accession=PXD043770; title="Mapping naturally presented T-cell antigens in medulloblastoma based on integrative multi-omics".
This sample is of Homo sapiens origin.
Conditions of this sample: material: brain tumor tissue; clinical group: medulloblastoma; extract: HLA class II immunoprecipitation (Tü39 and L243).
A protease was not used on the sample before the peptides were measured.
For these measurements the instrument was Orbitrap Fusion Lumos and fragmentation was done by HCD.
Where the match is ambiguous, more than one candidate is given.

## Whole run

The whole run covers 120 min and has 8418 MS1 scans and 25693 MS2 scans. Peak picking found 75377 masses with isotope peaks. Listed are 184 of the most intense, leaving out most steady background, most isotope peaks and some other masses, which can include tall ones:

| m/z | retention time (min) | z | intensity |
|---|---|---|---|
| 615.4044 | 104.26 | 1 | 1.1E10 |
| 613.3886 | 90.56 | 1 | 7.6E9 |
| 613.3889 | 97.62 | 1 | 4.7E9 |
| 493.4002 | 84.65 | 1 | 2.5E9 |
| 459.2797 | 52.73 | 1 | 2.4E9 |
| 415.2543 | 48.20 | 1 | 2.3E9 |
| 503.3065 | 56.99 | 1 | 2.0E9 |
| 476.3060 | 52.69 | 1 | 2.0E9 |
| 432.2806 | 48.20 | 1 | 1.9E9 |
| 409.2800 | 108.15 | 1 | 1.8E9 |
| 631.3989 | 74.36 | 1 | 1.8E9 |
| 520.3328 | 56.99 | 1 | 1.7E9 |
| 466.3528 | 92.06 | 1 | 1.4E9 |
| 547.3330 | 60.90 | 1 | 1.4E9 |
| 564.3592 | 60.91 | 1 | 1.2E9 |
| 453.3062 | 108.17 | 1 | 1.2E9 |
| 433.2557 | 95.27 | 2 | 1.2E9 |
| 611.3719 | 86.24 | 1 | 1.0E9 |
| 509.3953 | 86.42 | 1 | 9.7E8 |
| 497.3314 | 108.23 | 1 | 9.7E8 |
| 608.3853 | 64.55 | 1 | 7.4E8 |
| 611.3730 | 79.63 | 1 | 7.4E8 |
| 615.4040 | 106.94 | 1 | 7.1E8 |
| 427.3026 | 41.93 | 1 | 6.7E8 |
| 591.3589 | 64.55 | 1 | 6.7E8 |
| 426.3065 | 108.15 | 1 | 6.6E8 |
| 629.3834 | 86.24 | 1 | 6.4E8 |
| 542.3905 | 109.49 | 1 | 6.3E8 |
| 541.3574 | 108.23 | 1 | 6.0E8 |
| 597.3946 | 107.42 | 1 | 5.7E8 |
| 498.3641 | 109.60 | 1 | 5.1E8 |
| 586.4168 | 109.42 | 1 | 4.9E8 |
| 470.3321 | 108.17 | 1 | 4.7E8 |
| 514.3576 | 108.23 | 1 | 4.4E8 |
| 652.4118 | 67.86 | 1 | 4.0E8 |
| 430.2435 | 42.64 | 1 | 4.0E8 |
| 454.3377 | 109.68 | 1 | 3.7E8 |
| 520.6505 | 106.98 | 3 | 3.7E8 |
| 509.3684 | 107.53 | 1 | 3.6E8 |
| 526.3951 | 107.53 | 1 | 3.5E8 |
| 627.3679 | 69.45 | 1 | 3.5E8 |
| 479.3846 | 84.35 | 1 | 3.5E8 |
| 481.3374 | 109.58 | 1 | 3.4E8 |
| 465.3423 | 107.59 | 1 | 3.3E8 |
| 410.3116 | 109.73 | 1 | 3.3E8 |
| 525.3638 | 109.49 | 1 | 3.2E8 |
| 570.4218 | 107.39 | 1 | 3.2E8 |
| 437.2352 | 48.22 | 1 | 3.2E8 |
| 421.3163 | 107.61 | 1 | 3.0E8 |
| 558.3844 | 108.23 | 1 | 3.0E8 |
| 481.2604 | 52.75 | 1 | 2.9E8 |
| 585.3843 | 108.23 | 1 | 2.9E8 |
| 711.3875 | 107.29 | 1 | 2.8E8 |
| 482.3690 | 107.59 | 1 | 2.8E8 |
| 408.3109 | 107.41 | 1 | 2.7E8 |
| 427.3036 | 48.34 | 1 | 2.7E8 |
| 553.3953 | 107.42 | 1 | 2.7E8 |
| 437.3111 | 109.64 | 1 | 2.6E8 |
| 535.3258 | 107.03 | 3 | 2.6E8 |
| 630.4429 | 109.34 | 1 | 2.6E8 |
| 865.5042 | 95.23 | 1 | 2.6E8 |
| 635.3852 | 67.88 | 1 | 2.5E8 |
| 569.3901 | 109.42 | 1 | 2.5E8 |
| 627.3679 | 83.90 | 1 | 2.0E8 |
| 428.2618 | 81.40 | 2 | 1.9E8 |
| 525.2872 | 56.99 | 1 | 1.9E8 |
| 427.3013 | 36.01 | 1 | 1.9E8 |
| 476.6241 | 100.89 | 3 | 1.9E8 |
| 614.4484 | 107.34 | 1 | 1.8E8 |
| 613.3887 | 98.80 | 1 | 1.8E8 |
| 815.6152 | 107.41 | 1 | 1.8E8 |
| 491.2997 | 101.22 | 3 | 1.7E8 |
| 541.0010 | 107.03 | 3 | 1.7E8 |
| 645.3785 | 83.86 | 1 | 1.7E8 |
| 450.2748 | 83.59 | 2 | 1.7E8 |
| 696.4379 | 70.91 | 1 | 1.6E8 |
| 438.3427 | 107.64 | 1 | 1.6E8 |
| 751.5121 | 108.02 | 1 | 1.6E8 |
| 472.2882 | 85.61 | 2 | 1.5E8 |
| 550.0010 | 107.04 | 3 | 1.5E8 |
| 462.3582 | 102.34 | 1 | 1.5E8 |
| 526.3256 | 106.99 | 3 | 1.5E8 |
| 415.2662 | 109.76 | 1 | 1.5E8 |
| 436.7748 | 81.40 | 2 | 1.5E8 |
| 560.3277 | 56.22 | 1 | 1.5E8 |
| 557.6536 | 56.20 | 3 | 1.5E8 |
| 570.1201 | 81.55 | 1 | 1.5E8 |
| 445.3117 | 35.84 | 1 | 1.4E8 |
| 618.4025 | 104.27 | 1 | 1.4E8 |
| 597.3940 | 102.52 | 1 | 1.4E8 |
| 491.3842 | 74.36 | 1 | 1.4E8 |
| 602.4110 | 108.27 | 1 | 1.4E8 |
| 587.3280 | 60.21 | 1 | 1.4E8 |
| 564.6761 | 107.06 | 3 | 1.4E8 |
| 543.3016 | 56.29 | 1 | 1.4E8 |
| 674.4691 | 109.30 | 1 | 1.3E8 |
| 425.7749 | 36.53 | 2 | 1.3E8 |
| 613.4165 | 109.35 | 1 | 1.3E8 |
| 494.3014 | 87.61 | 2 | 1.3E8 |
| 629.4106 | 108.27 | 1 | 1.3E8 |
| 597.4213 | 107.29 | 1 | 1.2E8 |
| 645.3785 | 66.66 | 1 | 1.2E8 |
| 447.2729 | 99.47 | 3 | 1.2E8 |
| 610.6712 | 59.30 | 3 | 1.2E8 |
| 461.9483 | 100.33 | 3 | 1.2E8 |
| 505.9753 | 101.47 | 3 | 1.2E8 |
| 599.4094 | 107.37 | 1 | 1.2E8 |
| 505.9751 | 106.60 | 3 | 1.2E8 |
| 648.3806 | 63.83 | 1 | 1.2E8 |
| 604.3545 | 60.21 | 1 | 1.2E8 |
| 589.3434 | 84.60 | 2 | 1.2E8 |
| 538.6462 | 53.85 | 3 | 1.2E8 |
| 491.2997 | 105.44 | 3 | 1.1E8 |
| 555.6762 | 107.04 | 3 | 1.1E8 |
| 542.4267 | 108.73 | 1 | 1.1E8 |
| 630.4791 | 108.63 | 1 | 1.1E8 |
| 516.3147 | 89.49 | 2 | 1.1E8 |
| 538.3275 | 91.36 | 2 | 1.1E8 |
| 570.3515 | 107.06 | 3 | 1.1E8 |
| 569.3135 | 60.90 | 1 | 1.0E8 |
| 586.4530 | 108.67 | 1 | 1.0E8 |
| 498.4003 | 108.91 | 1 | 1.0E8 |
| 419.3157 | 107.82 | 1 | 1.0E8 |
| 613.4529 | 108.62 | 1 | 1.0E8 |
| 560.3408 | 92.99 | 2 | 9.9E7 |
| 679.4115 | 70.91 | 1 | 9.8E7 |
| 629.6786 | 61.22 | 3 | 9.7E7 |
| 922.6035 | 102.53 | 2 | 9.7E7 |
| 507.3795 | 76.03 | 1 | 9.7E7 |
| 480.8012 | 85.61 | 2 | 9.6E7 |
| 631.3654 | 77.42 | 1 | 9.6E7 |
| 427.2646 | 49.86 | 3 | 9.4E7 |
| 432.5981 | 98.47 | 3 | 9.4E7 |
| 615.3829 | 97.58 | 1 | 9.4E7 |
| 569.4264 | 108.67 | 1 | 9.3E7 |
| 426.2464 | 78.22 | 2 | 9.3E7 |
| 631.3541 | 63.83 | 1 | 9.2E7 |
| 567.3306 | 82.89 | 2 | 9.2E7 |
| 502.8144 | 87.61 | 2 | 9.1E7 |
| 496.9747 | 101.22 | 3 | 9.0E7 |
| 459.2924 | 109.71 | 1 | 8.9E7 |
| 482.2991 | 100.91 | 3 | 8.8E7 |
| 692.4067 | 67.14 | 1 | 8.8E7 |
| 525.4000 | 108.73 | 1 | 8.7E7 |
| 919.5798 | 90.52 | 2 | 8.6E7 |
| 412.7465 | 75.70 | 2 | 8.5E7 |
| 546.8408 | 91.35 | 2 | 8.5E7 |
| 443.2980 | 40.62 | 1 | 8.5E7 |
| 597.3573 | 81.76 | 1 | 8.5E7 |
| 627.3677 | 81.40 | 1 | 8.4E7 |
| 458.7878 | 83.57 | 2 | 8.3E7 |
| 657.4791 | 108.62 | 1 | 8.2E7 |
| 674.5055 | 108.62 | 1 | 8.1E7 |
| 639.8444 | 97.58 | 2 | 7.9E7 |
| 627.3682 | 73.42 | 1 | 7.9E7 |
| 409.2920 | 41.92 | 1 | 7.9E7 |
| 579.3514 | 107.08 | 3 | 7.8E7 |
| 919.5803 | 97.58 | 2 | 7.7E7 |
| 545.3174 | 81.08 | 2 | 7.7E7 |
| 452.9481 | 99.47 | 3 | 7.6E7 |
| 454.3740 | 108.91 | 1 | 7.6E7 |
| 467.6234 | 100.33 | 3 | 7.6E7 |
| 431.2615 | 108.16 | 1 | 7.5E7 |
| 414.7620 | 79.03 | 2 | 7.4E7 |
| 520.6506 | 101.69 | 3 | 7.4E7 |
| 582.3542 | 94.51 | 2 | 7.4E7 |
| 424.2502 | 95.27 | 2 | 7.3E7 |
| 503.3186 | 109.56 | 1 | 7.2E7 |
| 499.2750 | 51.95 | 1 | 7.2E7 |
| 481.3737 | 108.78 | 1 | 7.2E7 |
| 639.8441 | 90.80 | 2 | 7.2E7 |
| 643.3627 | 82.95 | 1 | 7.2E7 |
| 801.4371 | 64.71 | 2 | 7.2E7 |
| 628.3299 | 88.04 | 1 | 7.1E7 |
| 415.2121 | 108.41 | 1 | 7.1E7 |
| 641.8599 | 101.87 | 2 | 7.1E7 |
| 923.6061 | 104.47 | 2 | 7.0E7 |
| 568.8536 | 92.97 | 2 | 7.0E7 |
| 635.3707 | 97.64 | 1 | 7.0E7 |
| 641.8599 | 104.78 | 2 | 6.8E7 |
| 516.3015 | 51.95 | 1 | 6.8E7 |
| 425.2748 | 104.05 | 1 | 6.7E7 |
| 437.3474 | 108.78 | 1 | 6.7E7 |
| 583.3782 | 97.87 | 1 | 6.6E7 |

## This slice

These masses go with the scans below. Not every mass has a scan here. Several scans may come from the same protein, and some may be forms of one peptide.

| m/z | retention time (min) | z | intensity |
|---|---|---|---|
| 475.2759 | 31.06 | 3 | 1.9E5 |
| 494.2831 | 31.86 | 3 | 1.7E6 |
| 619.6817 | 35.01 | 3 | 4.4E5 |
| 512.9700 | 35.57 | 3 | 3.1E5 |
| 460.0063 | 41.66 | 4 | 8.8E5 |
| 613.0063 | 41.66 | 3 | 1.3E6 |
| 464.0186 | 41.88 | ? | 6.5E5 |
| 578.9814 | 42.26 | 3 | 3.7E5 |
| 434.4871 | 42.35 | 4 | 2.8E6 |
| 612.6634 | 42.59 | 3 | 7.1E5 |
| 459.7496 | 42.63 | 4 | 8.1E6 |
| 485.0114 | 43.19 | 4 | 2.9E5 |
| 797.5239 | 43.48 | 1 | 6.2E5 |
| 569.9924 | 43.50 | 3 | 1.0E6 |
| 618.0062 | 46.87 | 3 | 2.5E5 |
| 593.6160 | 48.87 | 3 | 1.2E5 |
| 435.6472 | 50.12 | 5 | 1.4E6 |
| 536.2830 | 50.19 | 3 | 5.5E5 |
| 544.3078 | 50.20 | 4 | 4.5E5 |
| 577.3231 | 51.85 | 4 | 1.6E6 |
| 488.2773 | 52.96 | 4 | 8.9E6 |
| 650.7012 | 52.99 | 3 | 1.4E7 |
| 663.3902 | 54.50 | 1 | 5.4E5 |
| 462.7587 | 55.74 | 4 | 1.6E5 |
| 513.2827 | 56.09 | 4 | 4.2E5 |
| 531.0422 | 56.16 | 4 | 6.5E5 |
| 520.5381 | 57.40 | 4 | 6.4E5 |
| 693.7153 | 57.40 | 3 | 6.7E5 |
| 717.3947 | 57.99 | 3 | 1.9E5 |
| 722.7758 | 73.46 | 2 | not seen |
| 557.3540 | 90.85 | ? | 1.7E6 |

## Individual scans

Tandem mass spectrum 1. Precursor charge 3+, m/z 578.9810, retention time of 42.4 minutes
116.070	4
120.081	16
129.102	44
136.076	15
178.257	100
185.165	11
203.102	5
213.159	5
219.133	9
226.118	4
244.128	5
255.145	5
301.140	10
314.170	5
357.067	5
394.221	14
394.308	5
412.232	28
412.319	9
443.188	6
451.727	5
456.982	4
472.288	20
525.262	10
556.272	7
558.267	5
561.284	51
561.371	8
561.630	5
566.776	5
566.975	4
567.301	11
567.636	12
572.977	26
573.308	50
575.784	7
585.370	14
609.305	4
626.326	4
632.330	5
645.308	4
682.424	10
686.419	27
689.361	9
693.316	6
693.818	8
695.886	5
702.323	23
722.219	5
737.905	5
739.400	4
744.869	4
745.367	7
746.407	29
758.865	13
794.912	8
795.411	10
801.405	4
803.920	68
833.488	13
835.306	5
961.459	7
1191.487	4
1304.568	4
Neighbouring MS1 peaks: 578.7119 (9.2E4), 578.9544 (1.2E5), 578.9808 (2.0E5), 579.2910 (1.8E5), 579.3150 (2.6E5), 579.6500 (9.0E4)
Hits:
* KDTYRHTFTLSLPR, 99%
Assignments:
472.288	y4
585.370	y5
686.419	y6
833.488	y7
695.886	y11^2+
746.407	y12^2+
803.920	y13^2+
244.128	b2
801.405	b6
451.727	b7^2+
525.262	b8^2+
575.784	b9^2+
632.330	b10^2+
255.145	y2-NH3
794.912	y13-H2O^2+
795.411	y13-NH3^2+
226.118	b2-H2O
566.776	b9-H2O^2+
572.977	precursor-H2O^3+
573.308	precursor-NH3^3+
120.081	imm. F
136.076	imm. Y

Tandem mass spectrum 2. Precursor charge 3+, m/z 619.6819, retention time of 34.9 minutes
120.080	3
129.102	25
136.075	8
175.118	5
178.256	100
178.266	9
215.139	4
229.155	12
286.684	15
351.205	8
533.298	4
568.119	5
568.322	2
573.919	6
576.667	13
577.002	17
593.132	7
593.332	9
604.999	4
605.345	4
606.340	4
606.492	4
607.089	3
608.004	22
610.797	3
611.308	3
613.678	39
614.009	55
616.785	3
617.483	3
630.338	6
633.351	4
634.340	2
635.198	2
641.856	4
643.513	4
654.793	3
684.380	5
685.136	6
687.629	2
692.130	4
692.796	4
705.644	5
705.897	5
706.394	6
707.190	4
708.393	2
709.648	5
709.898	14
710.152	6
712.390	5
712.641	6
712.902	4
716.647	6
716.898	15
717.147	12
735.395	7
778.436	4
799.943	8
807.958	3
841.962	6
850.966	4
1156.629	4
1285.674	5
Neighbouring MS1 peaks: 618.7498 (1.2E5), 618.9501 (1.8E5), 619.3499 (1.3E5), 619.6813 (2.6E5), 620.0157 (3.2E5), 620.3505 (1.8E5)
Hits:
* ELKARISASAEELRQR, 90%
Assignments:
175.118	y1
286.684	y4^2+
351.205	y5^2+
630.338	y11^2+
708.393	y12^2+
807.958	y14^2+
576.667	y15^3+
1156.629	b11
1285.674	b12
841.962	b15^2+
684.380	y5-NH3
735.395	y13-NH3^2+
634.340	b12-H2O^2+
215.139	a2
613.678	precursor-H2O^3+
614.009	precursor-NH3^3+
577.002	y15^3+ isotope

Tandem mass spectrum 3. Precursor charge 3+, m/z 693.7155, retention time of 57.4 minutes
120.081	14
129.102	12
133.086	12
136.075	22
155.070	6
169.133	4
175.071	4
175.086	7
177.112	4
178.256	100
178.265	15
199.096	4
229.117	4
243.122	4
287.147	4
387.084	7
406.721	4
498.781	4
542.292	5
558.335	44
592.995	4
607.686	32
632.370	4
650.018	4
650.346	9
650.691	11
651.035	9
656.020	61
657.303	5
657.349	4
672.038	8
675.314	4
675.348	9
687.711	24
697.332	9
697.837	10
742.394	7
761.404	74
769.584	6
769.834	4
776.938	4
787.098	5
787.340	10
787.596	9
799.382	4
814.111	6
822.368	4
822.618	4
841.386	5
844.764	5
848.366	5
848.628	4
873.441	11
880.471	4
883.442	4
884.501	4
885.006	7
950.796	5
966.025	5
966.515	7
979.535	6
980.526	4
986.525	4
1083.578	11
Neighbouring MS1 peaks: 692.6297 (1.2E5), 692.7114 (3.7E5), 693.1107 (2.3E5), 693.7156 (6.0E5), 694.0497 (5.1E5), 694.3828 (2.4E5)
Hits:
* EELRQRLAPLAEDVRGNL, 90%
Assignments:
558.335	y5
873.441	y8
986.525	y9
1083.578	y10
542.292	y10^2+
607.686	y16^3+
406.721	b6^2+
498.781	b8^2+
761.404	b13^2+
229.117	y2-NH3
979.535	b8-NH3
880.471	b15-NH3^2+
687.711	precursor-H2O^3+

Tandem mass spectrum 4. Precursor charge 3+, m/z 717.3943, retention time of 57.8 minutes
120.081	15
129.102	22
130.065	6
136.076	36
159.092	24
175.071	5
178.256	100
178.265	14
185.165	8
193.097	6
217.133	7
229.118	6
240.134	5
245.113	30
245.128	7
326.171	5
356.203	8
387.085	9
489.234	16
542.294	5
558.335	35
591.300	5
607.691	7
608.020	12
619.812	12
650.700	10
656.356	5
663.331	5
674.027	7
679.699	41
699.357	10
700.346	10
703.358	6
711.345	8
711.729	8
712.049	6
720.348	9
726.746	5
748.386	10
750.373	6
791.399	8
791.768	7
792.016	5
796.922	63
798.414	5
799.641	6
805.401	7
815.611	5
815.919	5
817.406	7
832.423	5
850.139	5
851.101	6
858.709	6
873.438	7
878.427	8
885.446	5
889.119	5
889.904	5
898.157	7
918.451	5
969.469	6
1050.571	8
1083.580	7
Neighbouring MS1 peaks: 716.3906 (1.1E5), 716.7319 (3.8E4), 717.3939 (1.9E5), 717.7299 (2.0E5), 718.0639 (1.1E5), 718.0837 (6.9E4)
Relative to scan 3, the neutral mass is about 71.04 Da heavier. Recurring here: scan 3's y5, y8, y10 and y10^2+. Shifted by that mass, divided by the ion's charge: scan 3's b13^2+ to 796.922 (b14^2+ here).
Hits:
* AEELRQRLAPLAEDVRGNL, 60%
Assignments:
558.335	y5
873.438	y8
1083.580	y10
542.294	y10^2+
650.700	y17^3+
796.922	b14^2+
229.118	y2-NH3
1050.571	b9-NH3

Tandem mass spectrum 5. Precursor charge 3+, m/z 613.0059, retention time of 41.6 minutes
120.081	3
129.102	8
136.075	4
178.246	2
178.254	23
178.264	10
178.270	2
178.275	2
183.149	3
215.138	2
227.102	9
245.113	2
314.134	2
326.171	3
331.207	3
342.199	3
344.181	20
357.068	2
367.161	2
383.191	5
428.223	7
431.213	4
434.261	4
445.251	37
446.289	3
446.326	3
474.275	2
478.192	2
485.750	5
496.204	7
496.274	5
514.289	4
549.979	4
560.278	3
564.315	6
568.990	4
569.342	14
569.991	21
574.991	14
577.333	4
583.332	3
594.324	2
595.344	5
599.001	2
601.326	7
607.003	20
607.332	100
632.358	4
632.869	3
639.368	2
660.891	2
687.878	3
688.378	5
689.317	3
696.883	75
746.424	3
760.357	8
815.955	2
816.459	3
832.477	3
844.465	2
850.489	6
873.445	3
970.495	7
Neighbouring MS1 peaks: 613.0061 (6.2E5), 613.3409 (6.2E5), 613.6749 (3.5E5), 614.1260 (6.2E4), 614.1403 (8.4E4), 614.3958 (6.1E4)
Hits:
* ELRQRLAPLAEDVRGN, 99%
Assignments:
445.251	y4
560.278	y5
689.317	y6
760.357	y7
873.445	y8
970.495	y9
485.750	y9^2+
569.991	y15^3+
342.199	b5^2+
434.261	b7^2+
639.368	b11^2+
696.883	b12^2+
428.223	y4-NH3
850.489	b7-NH3
474.275	b8-NH3^2+
687.878	b12-H2O^2+
815.955	b14-NH3^2+
844.465	b15-NH3^2+
215.138	a2
607.003	precursor-H2O^3+
607.332	precursor-NH3^3+
816.459	b14-NH3^2+ isotope

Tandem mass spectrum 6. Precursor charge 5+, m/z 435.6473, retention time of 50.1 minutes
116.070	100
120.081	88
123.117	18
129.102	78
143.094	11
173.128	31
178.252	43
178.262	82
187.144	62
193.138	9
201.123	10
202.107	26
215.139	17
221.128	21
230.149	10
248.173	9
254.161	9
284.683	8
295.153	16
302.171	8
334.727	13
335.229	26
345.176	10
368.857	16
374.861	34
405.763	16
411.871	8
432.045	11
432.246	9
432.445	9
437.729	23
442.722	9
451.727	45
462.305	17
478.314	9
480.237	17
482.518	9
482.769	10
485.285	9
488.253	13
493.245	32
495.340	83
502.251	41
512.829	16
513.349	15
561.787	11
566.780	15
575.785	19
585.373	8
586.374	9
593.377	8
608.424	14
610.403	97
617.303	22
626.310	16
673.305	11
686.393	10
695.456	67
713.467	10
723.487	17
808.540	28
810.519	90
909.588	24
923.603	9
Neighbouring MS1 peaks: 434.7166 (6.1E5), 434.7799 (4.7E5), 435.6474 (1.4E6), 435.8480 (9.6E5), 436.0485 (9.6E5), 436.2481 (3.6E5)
Hits:
* TKDTYRHTFTLSLPRLKP, 99%
Assignments:
116.070	y1
513.349	y4
610.403	y5
723.487	y6
810.519	y7
405.763	y7^2+
923.603	y8
462.305	y8^2+
512.829	y9^2+
230.149	b2
345.176	b3
451.727	b7^2+
502.251	b8^2+
575.785	b9^2+
626.310	b10^2+
495.340	y4-H2O
593.377	y5-NH3
442.722	b7-H2O^2+
493.245	b8-H2O^2+
566.780	b9-H2O^2+
617.303	b10-H2O^2+
432.045	precursor-H2O^5+
432.246	precursor-NH3^5+
173.128	LS-CO internal
187.144	TL-CO internal
201.123	LS internal
215.139	TL internal
254.161	PR internal
302.171	TLS internal
120.081	imm. F
432.445	precursor-NH3^5+ isotope

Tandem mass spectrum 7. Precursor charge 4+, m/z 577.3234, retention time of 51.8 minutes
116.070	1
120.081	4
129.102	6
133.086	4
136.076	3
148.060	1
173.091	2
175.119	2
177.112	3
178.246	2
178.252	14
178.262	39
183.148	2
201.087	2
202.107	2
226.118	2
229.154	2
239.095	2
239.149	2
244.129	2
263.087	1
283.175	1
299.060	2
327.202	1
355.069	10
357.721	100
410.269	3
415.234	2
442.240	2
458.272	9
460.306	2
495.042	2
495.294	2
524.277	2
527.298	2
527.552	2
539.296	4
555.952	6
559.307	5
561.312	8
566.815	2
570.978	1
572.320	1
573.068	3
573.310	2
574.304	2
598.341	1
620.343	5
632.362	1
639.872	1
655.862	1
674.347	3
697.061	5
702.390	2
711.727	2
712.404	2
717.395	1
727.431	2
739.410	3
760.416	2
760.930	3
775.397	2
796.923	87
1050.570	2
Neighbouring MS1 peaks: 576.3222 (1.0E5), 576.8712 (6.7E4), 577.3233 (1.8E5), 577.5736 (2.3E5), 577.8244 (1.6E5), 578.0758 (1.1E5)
Hits:
* AEELRQRLAPLAEDVRGNLR, 90%
Assignments:
175.119	y1
357.721	y6^2+
415.234	y7^2+
620.343	y11^2+
655.862	y12^2+
712.404	y13^2+
495.042	y17^4+
527.298	y18^4+
201.087	b2
442.240	b7^2+
739.410	b13^2+
796.923	b14^2+
598.341	y5-NH3
1050.570	b9-NH3
173.091	a2
573.068	precursor-NH3^4+
495.294	y17^4+ isotope
527.552	y18^4+ isotope

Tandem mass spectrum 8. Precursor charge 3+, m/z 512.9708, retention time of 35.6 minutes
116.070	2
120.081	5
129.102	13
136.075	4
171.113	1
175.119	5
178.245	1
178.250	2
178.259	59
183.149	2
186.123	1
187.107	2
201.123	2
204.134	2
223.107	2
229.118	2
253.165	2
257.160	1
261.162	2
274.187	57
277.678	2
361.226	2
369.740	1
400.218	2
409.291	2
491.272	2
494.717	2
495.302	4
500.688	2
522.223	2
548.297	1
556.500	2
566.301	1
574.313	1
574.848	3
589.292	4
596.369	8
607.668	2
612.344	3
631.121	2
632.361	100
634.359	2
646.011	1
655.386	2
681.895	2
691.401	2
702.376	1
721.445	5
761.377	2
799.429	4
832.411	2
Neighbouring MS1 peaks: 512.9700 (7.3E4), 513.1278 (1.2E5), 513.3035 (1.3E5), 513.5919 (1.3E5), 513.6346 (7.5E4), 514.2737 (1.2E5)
Hits:
* LRQRLAPLAEDVR, 99%
Assignments:
175.119	y1
274.187	y2
589.292	y5
702.376	y6
799.429	y7
400.218	y7^2+
634.359	y11^2+
277.678	b4^2+
369.740	b6^2+
574.848	b10^2+
632.361	b11^2+
681.895	b12^2+
257.160	y2-NH3
253.165	b2-NH3
721.445	b6-NH3
361.226	b6-NH3^2+

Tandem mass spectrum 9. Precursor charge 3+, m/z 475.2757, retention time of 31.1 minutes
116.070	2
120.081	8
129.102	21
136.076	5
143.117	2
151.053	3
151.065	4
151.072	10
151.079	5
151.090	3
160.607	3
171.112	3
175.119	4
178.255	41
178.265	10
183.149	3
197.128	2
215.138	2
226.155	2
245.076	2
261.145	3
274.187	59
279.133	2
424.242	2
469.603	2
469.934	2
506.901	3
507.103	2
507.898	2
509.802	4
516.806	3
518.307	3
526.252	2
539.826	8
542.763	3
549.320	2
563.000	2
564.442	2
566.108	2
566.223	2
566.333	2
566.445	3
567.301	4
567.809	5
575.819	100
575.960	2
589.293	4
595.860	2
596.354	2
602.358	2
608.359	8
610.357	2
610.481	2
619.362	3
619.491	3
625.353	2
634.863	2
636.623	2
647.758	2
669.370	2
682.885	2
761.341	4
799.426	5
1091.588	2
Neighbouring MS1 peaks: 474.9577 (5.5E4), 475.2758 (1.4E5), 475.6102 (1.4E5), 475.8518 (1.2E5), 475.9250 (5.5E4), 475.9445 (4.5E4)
Compared with scan 8, this peptide measures about 113.09 Da lighter. Shared peaks include scan 8's y1, y2, y5 and y7. Shifted by that mass, divided by the ion's charge: that scan's b10^2+ to 518.307 (b9^2+ here), b11^2+ to 575.819 (b10^2+ here), b12^2+ to 625.353 (b11^2+ here).
Hits:
* RQRLAPLAEDVR, 90%
Assignments:
175.119	y1
274.187	y2
589.293	y5
799.426	y7
518.307	b9^2+
575.819	b10^2+
625.353	b11^2+
424.242	b3-NH3
608.359	b5-NH3
567.301	b10-NH3^2+
469.603	precursor-NH3^3+
245.076	ED internal
526.252	PLAED internal
469.934	precursor-NH3^3+ isotope
567.809	b10-NH3^2+ isotope

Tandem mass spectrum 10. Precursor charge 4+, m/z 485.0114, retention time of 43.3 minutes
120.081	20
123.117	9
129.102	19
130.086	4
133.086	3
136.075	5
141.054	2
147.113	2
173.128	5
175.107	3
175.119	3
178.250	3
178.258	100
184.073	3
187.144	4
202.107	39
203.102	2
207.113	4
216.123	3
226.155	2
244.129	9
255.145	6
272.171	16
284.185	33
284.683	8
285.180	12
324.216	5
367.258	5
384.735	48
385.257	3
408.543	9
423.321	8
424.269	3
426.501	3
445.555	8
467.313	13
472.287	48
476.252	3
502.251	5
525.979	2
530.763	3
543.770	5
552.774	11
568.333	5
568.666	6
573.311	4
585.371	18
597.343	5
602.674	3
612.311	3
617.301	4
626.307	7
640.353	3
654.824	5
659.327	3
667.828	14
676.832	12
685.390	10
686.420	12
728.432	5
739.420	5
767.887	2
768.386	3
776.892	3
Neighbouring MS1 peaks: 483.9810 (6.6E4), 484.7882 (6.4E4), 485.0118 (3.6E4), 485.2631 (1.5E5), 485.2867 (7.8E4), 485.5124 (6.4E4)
Against scan 1, this peptide measures about 202.10 Da heavier. The peaks in common include scan 1's y4, y5 and y6. Shifted by that mass, divided by the ion's charge: scan 1's b7^2+ to 552.774 (b9^2+ here), b8^2+ to 626.307 (b10^2+ here), b9^2+ to 676.832 (b11^2+ here).
Hits:
* TTKDTYRHTFTLSLPR, 99%
Assignments:
175.119	y1
272.171	y2
385.257	y3
472.287	y4
585.371	y5
686.420	y6
203.102	b2
502.251	b8^2+
552.774	b9^2+
626.307	b10^2+
676.832	b11^2+
776.892	b13^2+
255.145	y2-NH3
284.185	y5-H2O^2+
543.770	b9-H2O^2+
617.301	b10-H2O^2+
667.828	b11-H2O^2+
767.887	b13-H2O^2+
175.107	a2
120.081	imm. F
136.075	imm. Y
768.386	b13-H2O^2+ isotope

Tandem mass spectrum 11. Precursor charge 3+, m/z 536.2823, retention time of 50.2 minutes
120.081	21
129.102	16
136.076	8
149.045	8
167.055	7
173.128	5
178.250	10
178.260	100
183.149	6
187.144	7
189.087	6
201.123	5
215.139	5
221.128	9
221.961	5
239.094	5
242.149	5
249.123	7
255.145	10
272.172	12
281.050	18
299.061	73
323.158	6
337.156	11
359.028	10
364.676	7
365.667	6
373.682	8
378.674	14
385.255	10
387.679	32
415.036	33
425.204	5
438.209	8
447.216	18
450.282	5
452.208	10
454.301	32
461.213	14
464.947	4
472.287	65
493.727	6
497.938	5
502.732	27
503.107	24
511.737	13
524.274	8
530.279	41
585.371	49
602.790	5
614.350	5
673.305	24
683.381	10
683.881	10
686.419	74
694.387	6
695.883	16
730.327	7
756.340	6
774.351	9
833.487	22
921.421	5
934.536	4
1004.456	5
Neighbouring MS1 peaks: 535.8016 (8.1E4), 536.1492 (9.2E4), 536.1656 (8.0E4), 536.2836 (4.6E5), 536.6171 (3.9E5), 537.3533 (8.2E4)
Relative to scan 1, the neutral mass is about 128.10 Da lighter. Shared peaks include that scan's y4, y5, y6, y7 and y11^2+. Moved by the same mass, divided by the ion's charge: that scan's b6 to 673.305 (b5 here), b7^2+ to 387.679 (b6^2+ here), b8^2+ to 461.213 (b7^2+ here), b9^2+ to 511.737 (b8^2+ here).
Hits:
* DTYRHTFTLSLPR, 99%
Assignments:
272.172	y2
385.255	y3
472.287	y4
585.371	y5
686.419	y6
833.487	y7
934.536	y8
614.350	y10^2+
695.883	y11^2+
497.938	y12^3+
673.305	b5
337.156	b5^2+
774.351	b6
387.679	b6^2+
921.421	b7
461.213	b7^2+
511.737	b8^2+
255.145	y2-NH3
756.340	b6-H2O
378.674	b6-H2O^2+
452.208	b7-H2O^2+
1004.456	b8-H2O
502.732	b8-H2O^2+
602.790	b10-H2O^2+
189.087	a2
530.279	precursor-H2O^3+
173.128	LS-CO internal
187.144	TL-CO internal
201.123	LS internal
215.139	TL internal
221.128	TF-CO internal
249.123	TF internal
120.081	imm. F
136.076	imm. Y

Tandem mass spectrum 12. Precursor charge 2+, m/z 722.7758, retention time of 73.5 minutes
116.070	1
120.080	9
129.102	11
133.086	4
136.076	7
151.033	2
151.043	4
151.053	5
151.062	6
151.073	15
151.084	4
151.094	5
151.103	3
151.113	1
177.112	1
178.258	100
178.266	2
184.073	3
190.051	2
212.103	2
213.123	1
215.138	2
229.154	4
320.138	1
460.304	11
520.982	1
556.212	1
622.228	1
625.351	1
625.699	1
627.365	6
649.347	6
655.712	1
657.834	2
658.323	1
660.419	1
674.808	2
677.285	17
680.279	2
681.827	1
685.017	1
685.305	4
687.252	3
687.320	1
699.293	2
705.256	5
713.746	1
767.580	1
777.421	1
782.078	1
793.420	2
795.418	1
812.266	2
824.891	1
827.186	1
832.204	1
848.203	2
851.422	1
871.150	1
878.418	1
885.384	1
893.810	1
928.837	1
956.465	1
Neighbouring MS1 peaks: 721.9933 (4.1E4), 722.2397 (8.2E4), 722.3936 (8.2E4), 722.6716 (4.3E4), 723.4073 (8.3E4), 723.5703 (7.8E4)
Hits: unknown

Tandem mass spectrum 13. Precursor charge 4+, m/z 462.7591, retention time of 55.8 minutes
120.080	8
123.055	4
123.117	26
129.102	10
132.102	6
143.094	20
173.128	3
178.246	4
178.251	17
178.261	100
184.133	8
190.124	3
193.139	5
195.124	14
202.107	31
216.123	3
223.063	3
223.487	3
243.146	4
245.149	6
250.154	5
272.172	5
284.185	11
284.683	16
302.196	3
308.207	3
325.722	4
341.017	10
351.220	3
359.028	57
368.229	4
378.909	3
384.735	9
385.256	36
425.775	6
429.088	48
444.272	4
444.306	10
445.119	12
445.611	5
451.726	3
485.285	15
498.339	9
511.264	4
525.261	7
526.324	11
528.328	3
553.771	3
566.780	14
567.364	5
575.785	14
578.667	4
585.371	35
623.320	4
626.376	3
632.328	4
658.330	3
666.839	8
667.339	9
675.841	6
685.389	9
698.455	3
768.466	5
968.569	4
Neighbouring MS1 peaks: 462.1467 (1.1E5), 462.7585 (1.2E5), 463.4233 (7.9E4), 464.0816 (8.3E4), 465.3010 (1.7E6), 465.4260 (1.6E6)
Compared with scan 1, this peptide measures about 113.09 Da heavier. Recurring here: that scan's b7^2+, b8^2+, b9^2+ and b10^2+. Moved by the same mass: scan 1's y4 to 585.371 (y5 here), y5 to 698.455 (y6 here).
Hits:
* KDTYRHTFTLSLPRL, 99%
Assignments:
132.102	y1
385.256	y3
498.339	y4
585.371	y5
698.455	y6
451.726	b7^2+
525.261	b8^2+
575.785	b9^2+
632.328	b10^2+
675.841	b11^2+
368.229	y3-NH3
567.364	y5-H2O
284.185	y5-H2O^2+
566.780	b9-H2O^2+
623.320	b10-H2O^2+
666.839	b11-H2O^2+
120.080	imm. F
667.339	b11-H2O^2+ isotope

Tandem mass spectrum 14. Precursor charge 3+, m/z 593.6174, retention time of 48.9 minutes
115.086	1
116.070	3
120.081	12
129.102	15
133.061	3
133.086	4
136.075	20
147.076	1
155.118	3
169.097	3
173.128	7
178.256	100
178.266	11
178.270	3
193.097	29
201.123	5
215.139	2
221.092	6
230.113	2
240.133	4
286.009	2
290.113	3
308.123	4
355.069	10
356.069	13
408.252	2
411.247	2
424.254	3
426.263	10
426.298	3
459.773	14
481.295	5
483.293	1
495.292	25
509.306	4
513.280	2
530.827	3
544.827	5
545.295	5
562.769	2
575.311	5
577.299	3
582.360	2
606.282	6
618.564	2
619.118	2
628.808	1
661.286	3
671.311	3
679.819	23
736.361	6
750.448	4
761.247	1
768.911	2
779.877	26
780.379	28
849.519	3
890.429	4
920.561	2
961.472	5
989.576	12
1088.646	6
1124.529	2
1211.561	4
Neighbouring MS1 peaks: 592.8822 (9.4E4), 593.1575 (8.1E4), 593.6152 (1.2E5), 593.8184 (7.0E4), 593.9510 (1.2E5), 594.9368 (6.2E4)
Hits:
* GYSIFSYATKRQDNE, 99%
Assignments:
661.286	y5
890.429	y7
961.472	y8
1124.529	y9
562.769	y9^2+
1211.561	y10
606.282	y10^2+
679.819	y11^2+
736.361	y12^2+
779.877	y13^2+
221.092	b2
308.123	b3
671.311	y11-NH3^2+
290.113	b3-H2O
193.097	a2
120.081	imm. F
136.075	imm. Y
780.379	y13^2+ isotope

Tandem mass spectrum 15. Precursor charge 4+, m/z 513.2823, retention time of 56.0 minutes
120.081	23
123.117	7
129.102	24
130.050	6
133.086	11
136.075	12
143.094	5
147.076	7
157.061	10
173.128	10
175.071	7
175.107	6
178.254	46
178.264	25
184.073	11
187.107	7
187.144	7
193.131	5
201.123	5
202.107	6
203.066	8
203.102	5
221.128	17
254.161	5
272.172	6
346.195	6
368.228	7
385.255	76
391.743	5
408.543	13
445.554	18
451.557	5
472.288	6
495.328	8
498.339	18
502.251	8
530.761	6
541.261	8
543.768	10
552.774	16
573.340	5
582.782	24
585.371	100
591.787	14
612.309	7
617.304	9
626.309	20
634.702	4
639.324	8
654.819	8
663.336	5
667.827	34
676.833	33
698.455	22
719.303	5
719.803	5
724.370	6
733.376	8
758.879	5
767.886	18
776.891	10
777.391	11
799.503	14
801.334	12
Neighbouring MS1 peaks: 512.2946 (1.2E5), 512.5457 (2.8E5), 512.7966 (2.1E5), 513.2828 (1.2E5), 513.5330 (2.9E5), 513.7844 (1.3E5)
Compared with scan 10, the neutral mass is about 113.08 Da heavier. The peaks in common include that scan's b2, b8^2+, b9^2+, b10^2+, b11^2+ and b13^2+. Shifted by that mass: scan 10's y2 to 385.255 (y3 here), y3 to 498.339 (y4 here), y4 to 585.371 (y5 here), y5 to 698.455 (y6 here), y6 to 799.503 (y7 here).
Hits:
* TTKDTYRHTFTLSLPRL, 99%
Assignments:
385.255	y3
193.131	y3^2+
498.339	y4
585.371	y5
698.455	y6
799.503	y7
203.102	b2
502.251	b8^2+
552.774	b9^2+
626.309	b10^2+
676.833	b11^2+
451.557	b11^3+
733.376	b12^2+
776.891	b13^2+
368.228	y3-NH3
391.743	y7-NH3^2+
543.768	b9-H2O^2+
617.304	b10-H2O^2+
667.827	b11-H2O^2+
724.370	b12-H2O^2+
767.886	b13-H2O^2+
175.107	a2
173.128	LS-CO internal
201.123	LS internal
254.161	PR internal
120.081	imm. F
136.075	imm. Y
777.391	b13^2+ isotope

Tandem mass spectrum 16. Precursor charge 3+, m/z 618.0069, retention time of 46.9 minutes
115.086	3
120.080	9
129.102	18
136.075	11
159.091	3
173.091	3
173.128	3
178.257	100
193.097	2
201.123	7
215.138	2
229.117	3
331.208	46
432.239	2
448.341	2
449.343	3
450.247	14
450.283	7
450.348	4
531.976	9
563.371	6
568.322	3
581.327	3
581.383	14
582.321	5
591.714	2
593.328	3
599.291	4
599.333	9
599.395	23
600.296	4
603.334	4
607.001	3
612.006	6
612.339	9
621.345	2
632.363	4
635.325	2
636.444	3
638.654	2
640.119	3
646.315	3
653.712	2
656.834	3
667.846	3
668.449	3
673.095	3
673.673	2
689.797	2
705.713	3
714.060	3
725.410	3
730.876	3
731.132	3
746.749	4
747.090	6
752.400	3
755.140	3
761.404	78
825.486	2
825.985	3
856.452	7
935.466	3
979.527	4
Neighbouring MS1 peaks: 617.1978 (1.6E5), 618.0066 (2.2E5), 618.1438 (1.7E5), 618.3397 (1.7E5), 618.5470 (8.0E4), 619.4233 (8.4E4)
Compared with scan 3, this peptide measures about 227.13 Da lighter. Recurring here: that scan's b13^2+. Shifted by that mass, divided by the ion's charge: scan 3's y5 to 331.208 (y3 here), y8 to 646.315 (y6 here), y10 to 856.452 (y8 here), y16^3+ to 531.976 (y14^3+ here).
Hits:
* EELRQRLAPLAEDVRG, 60%
Assignments:
331.208	y3
646.315	y6
856.452	y8
531.976	y14^3+
761.404	b13^2+
979.527	b8-NH3
752.400	b13-H2O^2+
612.006	precursor-H2O^3+
612.339	precursor-NH3^3+

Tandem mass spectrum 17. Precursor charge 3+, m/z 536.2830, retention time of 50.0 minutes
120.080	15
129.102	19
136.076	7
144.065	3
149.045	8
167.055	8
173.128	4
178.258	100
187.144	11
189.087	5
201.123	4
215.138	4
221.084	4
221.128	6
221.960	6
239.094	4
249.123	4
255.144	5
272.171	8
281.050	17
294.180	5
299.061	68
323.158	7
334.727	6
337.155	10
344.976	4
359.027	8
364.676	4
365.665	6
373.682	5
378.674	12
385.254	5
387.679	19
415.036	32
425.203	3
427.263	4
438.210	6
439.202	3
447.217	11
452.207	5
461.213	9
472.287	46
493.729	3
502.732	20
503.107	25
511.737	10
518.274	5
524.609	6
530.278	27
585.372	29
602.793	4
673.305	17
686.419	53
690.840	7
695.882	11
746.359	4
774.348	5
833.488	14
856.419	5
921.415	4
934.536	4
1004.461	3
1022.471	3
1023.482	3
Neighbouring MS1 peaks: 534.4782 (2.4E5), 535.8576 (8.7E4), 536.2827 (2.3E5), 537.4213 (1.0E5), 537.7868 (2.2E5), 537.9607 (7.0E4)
Same precursor as scan 11 and at about the same time. The peaks in common include scan 11's y2, y3, y4, y5, y6, y7, y8 and y11^2+.
Hits:
* DTYRHTFTLSLPR, 99%
Assignments:
272.171	y2
385.254	y3
472.287	y4
585.372	y5
686.419	y6
833.488	y7
934.536	y8
695.882	y11^2+
673.305	b5
337.155	b5^2+
774.348	b6
387.679	b6^2+
921.415	b7
461.213	b7^2+
1022.471	b8
511.737	b8^2+
255.144	y2-NH3
378.674	b6-H2O^2+
452.207	b7-H2O^2+
1004.461	b8-H2O
502.732	b8-H2O^2+
602.793	b10-H2O^2+
189.087	a2
746.359	a6
530.278	precursor-H2O^3+
173.128	LS-CO internal
187.144	TL-CO internal
201.123	LS internal
215.138	TL internal
221.128	TF-CO internal
249.123	TF internal
120.080	imm. F
136.076	imm. Y
1023.482	b8 isotope

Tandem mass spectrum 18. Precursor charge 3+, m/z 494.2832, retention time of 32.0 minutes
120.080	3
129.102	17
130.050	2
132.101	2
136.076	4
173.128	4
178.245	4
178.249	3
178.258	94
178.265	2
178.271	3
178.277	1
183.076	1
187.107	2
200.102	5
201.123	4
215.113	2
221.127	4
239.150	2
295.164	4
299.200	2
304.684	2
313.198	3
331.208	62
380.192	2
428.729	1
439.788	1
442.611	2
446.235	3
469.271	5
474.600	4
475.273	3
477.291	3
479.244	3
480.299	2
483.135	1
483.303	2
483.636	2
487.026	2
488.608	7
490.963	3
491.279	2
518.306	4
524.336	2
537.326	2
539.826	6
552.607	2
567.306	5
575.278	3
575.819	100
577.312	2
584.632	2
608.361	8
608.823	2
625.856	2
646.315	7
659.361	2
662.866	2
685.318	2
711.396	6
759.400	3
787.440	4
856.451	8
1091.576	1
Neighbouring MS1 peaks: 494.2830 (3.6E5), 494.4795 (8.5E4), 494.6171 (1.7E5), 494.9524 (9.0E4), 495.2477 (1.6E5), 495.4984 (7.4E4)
Compared with scan 9, the neutral mass is about 57.02 Da heavier. Recurring here: that scan's b9^2+ and b10^2+. Shifted by that mass: scan 9's y2 to 331.208 (y3 here), y5 to 646.315 (y6 here), y7 to 856.451 (y8 here).
Hits:
* RQRLAPLAEDVRG, 99%
Assignments:
331.208	y3
446.235	y4
575.278	y5
646.315	y6
759.400	y7
856.451	y8
428.729	y8^2+
662.866	y12^2+
313.198	b5^2+
518.306	b9^2+
575.819	b10^2+
215.113	y2-NH3
537.326	b4-NH3
608.361	b5-NH3
304.684	b5-NH3^2+
567.306	b10-NH3^2+
488.608	precursor-NH3^3+

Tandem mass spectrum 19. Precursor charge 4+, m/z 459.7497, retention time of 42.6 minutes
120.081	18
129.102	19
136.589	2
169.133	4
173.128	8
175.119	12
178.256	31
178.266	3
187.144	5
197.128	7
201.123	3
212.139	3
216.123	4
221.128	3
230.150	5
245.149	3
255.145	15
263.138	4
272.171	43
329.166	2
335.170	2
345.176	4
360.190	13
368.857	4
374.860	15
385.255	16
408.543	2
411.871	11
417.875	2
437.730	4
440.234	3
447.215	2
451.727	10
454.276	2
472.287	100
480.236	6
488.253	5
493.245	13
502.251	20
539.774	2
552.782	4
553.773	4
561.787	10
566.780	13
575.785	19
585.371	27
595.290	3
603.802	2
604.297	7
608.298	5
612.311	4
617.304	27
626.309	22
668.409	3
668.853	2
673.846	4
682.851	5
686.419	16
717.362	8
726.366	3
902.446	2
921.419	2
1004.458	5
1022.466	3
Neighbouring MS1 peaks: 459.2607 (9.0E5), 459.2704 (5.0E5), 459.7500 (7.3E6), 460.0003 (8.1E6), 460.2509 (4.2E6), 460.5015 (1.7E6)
Compared with scan 10, the neutral mass is about 101.05 Da lighter. The peaks in common include scan 10's y1, y2, y3, y4, y5 and y6. Moved by the same mass, divided by the ion's charge: scan 10's b8^2+ to 451.727 (b7^2+ here), b9^2+ to 502.251 (b8^2+ here), b10^2+ to 575.785 (b9^2+ here), b11^2+ to 626.309 (b10^2+ here), b13^2+ to 726.366 (b12^2+ here).
Hits:
* TKDTYRHTFTLSLPR, 98%
Assignments:
175.119	y1
272.171	y2
136.589	y2^2+
385.255	y3
472.287	y4
585.371	y5
686.419	y6
230.150	b2
345.176	b3
902.446	b7
451.727	b7^2+
502.251	b8^2+
335.170	b8^3+
575.785	b9^2+
626.309	b10^2+
417.875	b10^3+
682.851	b11^2+
726.366	b12^2+
255.145	y2-NH3
454.276	y4-H2O
668.409	y6-H2O
212.139	b2-H2O
493.245	b8-H2O^2+
566.780	b9-H2O^2+
617.304	b10-H2O^2+
673.846	b11-H2O^2+
717.362	b12-H2O^2+
173.128	LS-CO internal
201.123	LS internal
120.081	imm. F

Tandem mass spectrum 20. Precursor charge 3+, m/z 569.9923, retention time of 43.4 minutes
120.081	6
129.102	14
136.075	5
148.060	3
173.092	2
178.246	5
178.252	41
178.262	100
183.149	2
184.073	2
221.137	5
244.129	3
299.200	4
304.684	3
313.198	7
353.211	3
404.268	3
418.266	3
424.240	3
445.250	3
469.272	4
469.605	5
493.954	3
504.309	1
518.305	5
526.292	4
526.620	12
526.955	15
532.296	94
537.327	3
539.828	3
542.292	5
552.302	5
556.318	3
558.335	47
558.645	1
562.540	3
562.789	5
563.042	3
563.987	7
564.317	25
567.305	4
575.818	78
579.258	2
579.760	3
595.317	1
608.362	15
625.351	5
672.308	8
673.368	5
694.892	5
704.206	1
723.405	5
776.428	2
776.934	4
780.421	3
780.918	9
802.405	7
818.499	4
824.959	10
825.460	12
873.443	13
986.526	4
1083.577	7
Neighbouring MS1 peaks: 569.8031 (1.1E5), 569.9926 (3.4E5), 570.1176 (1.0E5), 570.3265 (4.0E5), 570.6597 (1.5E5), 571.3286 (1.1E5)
Against scan 18, this peptide measures about 227.13 Da heavier. Shared peaks include scan 18's b5^2+, b9^2+ and b10^2+. Moved by the same mass: that scan's y3 to 558.335 (y5 here), y4 to 673.368 (y6 here), y5 to 802.405 (y7 here), y6 to 873.443 (y8 here), y7 to 986.526 (y9 here).
Hits:
* RQRLAPLAEDVRGNL, 99%
Assignments:
558.335	y5
673.368	y6
802.405	y7
873.443	y8
986.526	y9
1083.577	y10
542.292	y10^2+
776.428	y14^2+
221.137	b3^2+
313.198	b5^2+
418.266	b7^2+
518.305	b9^2+
575.818	b10^2+
625.351	b11^2+
424.240	b3-NH3
537.327	b4-NH3
608.362	b5-NH3
304.684	b5-NH3^2+
353.211	b6-NH3^2+
818.499	b7-NH3
567.305	b10-NH3^2+
694.892	b12-NH3^2+
723.405	b13-NH3^2+
780.421	b14-NH3^2+
563.987	precursor-H2O^3+
564.317	precursor-NH3^3+
776.934	y14^2+ isotope

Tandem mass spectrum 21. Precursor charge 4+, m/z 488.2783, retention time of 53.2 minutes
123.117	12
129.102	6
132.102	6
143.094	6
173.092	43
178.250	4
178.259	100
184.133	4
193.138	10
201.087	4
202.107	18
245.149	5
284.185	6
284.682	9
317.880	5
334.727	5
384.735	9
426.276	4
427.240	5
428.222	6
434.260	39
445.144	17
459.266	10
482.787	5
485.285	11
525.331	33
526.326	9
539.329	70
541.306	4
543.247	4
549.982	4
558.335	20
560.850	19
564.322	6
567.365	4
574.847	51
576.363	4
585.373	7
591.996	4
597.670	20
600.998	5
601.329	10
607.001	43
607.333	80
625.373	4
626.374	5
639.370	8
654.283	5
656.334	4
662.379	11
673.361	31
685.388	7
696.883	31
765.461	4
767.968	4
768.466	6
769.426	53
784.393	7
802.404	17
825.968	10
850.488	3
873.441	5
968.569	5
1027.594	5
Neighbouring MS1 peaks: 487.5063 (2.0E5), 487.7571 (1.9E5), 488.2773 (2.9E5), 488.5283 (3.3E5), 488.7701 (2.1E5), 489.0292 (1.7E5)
Relative to scan 5, this peptide measures about 113.09 Da heavier. Shared peaks include scan 5's b7^2+, b11^2+ and b12^2+. Moved by the same mass: that scan's y4 to 558.335 (y5 here), y5 to 673.361 (y6 here), y6 to 802.404 (y7 here), y7 to 873.441 (y8 here).
Hits:
* ELRQRLAPLAEDVRGNL, 99%
Assignments:
132.102	y1
459.266	y4
558.335	y5
673.361	y6
802.404	y7
873.441	y8
434.260	b7^2+
482.787	b8^2+
539.329	b9^2+
574.847	b10^2+
639.370	b11^2+
696.883	b12^2+
549.982	b14^3+
607.001	b16^3+
541.306	y5-NH3
656.334	y6-NH3
784.393	y7-H2O
428.222	y8-H2O^2+
850.488	b7-NH3
427.240	VRGN internal
607.333	b16^3+ isotope

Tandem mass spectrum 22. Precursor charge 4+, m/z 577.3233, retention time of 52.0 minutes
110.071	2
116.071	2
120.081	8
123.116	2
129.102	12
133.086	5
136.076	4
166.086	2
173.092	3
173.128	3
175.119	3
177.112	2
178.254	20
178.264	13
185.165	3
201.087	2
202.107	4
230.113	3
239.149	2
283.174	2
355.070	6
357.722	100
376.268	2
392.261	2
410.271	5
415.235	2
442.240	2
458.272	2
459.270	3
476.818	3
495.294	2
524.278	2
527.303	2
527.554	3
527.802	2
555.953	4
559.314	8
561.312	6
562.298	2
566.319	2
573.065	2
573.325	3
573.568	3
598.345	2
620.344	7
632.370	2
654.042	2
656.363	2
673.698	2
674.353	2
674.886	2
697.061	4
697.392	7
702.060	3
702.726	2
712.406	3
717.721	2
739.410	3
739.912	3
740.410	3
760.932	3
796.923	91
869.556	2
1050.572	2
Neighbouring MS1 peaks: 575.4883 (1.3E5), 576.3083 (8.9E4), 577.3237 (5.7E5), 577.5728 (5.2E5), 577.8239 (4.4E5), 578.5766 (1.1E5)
The same precursor as scan 7 and at about the same time. Shared peaks include that scan's b7^2+, b13^2+, b14^2+, y1, y6^2+, y7^2+, y11^2+ and y13^2+.
Hits:
* AEELRQRLAPLAEDVRGNLR, 99%
Assignments:
175.119	y1
459.270	y4
357.722	y6^2+
415.235	y7^2+
620.344	y11^2+
712.406	y13^2+
527.303	y14^3+
201.087	b2
442.240	b7^2+
674.886	b12^2+
739.410	b13^2+
796.923	b14^2+
673.698	b18^3+
598.345	y5-NH3
1050.572	b9-NH3
173.092	a2
573.065	precursor-NH3^4+
739.912	b13^2+ isotope
740.410	b13^2+ 2nd isotope

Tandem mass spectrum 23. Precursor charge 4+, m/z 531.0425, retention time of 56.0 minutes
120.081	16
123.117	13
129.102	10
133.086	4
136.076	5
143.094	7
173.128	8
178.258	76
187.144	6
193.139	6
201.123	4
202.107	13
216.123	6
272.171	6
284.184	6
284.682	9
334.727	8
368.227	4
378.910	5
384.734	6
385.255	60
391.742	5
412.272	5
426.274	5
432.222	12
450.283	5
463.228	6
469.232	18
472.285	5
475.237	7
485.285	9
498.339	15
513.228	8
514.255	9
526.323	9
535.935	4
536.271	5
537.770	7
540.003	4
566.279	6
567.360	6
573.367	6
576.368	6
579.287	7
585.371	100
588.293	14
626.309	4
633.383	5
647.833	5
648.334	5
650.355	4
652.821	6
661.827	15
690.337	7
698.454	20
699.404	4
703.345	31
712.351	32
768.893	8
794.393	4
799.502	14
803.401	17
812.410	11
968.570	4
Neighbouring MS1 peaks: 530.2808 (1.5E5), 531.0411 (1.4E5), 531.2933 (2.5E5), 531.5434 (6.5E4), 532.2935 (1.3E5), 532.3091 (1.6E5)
Relative to scan 15, this peptide measures about 71.04 Da heavier. Shared peaks include that scan's y3, y4, y5, y6 and y7. Shifted by that mass, divided by the ion's charge: that scan's b8^2+ to 537.770 (b9^2+ here), b9^2+ to 588.293 (b10^2+ here), b10^2+ to 661.827 (b11^2+ here), b11^2+ to 712.351 (b12^2+ here), b11^3+ to 475.237 (b12^3+ here).
Hits:
* ATTKDTYRHTFTLSLPRL, 99%
Assignments:
385.255	y3
498.339	y4
585.371	y5
698.454	y6
799.502	y7
650.355	y16^3+
537.770	b9^2+
588.293	b10^2+
661.827	b11^2+
712.351	b12^2+
475.237	b12^3+
768.893	b13^2+
812.410	b14^2+
368.227	y3-NH3
567.360	y5-H2O
284.184	y5-H2O^2+
391.742	y7-NH3^2+
579.287	b10-H2O^2+
652.821	b11-H2O^2+
703.345	b12-H2O^2+
803.401	b14-H2O^2+
173.128	LS-CO internal
201.123	LS internal
120.081	imm. F
136.076	imm. Y

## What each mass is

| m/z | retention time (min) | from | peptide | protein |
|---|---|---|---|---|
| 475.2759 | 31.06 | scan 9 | RQRLAPLAEDVR | APOA4 |
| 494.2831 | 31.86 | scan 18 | RQRLAPLAEDVRG | APOA4 |
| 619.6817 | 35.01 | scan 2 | ELKARISASAEELRQR | APOA4 |
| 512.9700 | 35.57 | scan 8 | LRQRLAPLAEDVR | APOA4 |
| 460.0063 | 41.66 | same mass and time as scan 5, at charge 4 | ELRQRLAPLAEDVRGN | APOA4 |
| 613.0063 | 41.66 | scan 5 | ELRQRLAPLAEDVRGN | APOA4 |
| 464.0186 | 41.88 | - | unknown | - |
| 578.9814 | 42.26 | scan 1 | KDTYRHTFTLSLPR | CSF1R |
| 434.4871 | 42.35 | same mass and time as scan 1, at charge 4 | KDTYRHTFTLSLPR | CSF1R |
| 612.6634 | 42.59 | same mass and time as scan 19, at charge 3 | TKDTYRHTFTLSLPR | CSF1R |
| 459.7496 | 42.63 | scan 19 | TKDTYRHTFTLSLPR | CSF1R |
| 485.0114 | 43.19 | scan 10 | TTKDTYRHTFTLSLPR | CSF1R |
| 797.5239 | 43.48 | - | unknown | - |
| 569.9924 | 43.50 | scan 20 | RQRLAPLAEDVRGNL | APOA4 |
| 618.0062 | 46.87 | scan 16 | EELRQRLAPLAEDVRG (uncertain) | APOA4, if the peptide is right |
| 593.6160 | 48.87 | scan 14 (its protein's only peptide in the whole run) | GYSIFSYATKRQDNE | CRP (rests on one peptide) |
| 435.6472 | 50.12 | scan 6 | TKDTYRHTFTLSLPRLKP | CSF1R |
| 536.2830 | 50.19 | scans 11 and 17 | DTYRHTFTLSLPR | CSF1R |
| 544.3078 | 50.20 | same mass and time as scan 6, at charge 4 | TKDTYRHTFTLSLPRLKP | CSF1R |
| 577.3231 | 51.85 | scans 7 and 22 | AEELRQRLAPLAEDVRGNLR | APOA4 |
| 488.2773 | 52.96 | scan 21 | ELRQRLAPLAEDVRGNL | APOA4 |
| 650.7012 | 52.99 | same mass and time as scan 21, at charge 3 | ELRQRLAPLAEDVRGNL | APOA4 |
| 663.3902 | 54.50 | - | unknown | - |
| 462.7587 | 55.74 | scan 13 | KDTYRHTFTLSLPRL | CSF1R |
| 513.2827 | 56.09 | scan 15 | TTKDTYRHTFTLSLPRL | CSF1R |
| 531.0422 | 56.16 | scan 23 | ATTKDTYRHTFTLSLPRL | CSF1R |
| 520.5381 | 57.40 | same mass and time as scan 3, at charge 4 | EELRQRLAPLAEDVRGNL | APOA4 |
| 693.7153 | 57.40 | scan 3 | EELRQRLAPLAEDVRGNL | APOA4 |
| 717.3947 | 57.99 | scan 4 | AEELRQRLAPLAEDVRGNL (uncertain) | APOA4, if the peptide is right |
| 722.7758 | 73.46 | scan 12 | unknown | - |
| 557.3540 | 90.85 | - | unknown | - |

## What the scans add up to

- Scans 1, 6, 10, 11, 13, 15, 17, 19 and 23: 8 peptides of Macrophage colony-stimulating factor 1 receptor (CSF1R, P07333). These scans cover residues 354-373 of its 972 residues.
- Scans 2, 3, 5, 7, 8, 9, 18, 20, 21 and 22: 9 peptides of Apolipoprotein A-IV (APOA4, P06727). These scans cover residues 251-279 of its 396 residues. Scans 4 and 16 may belong here too.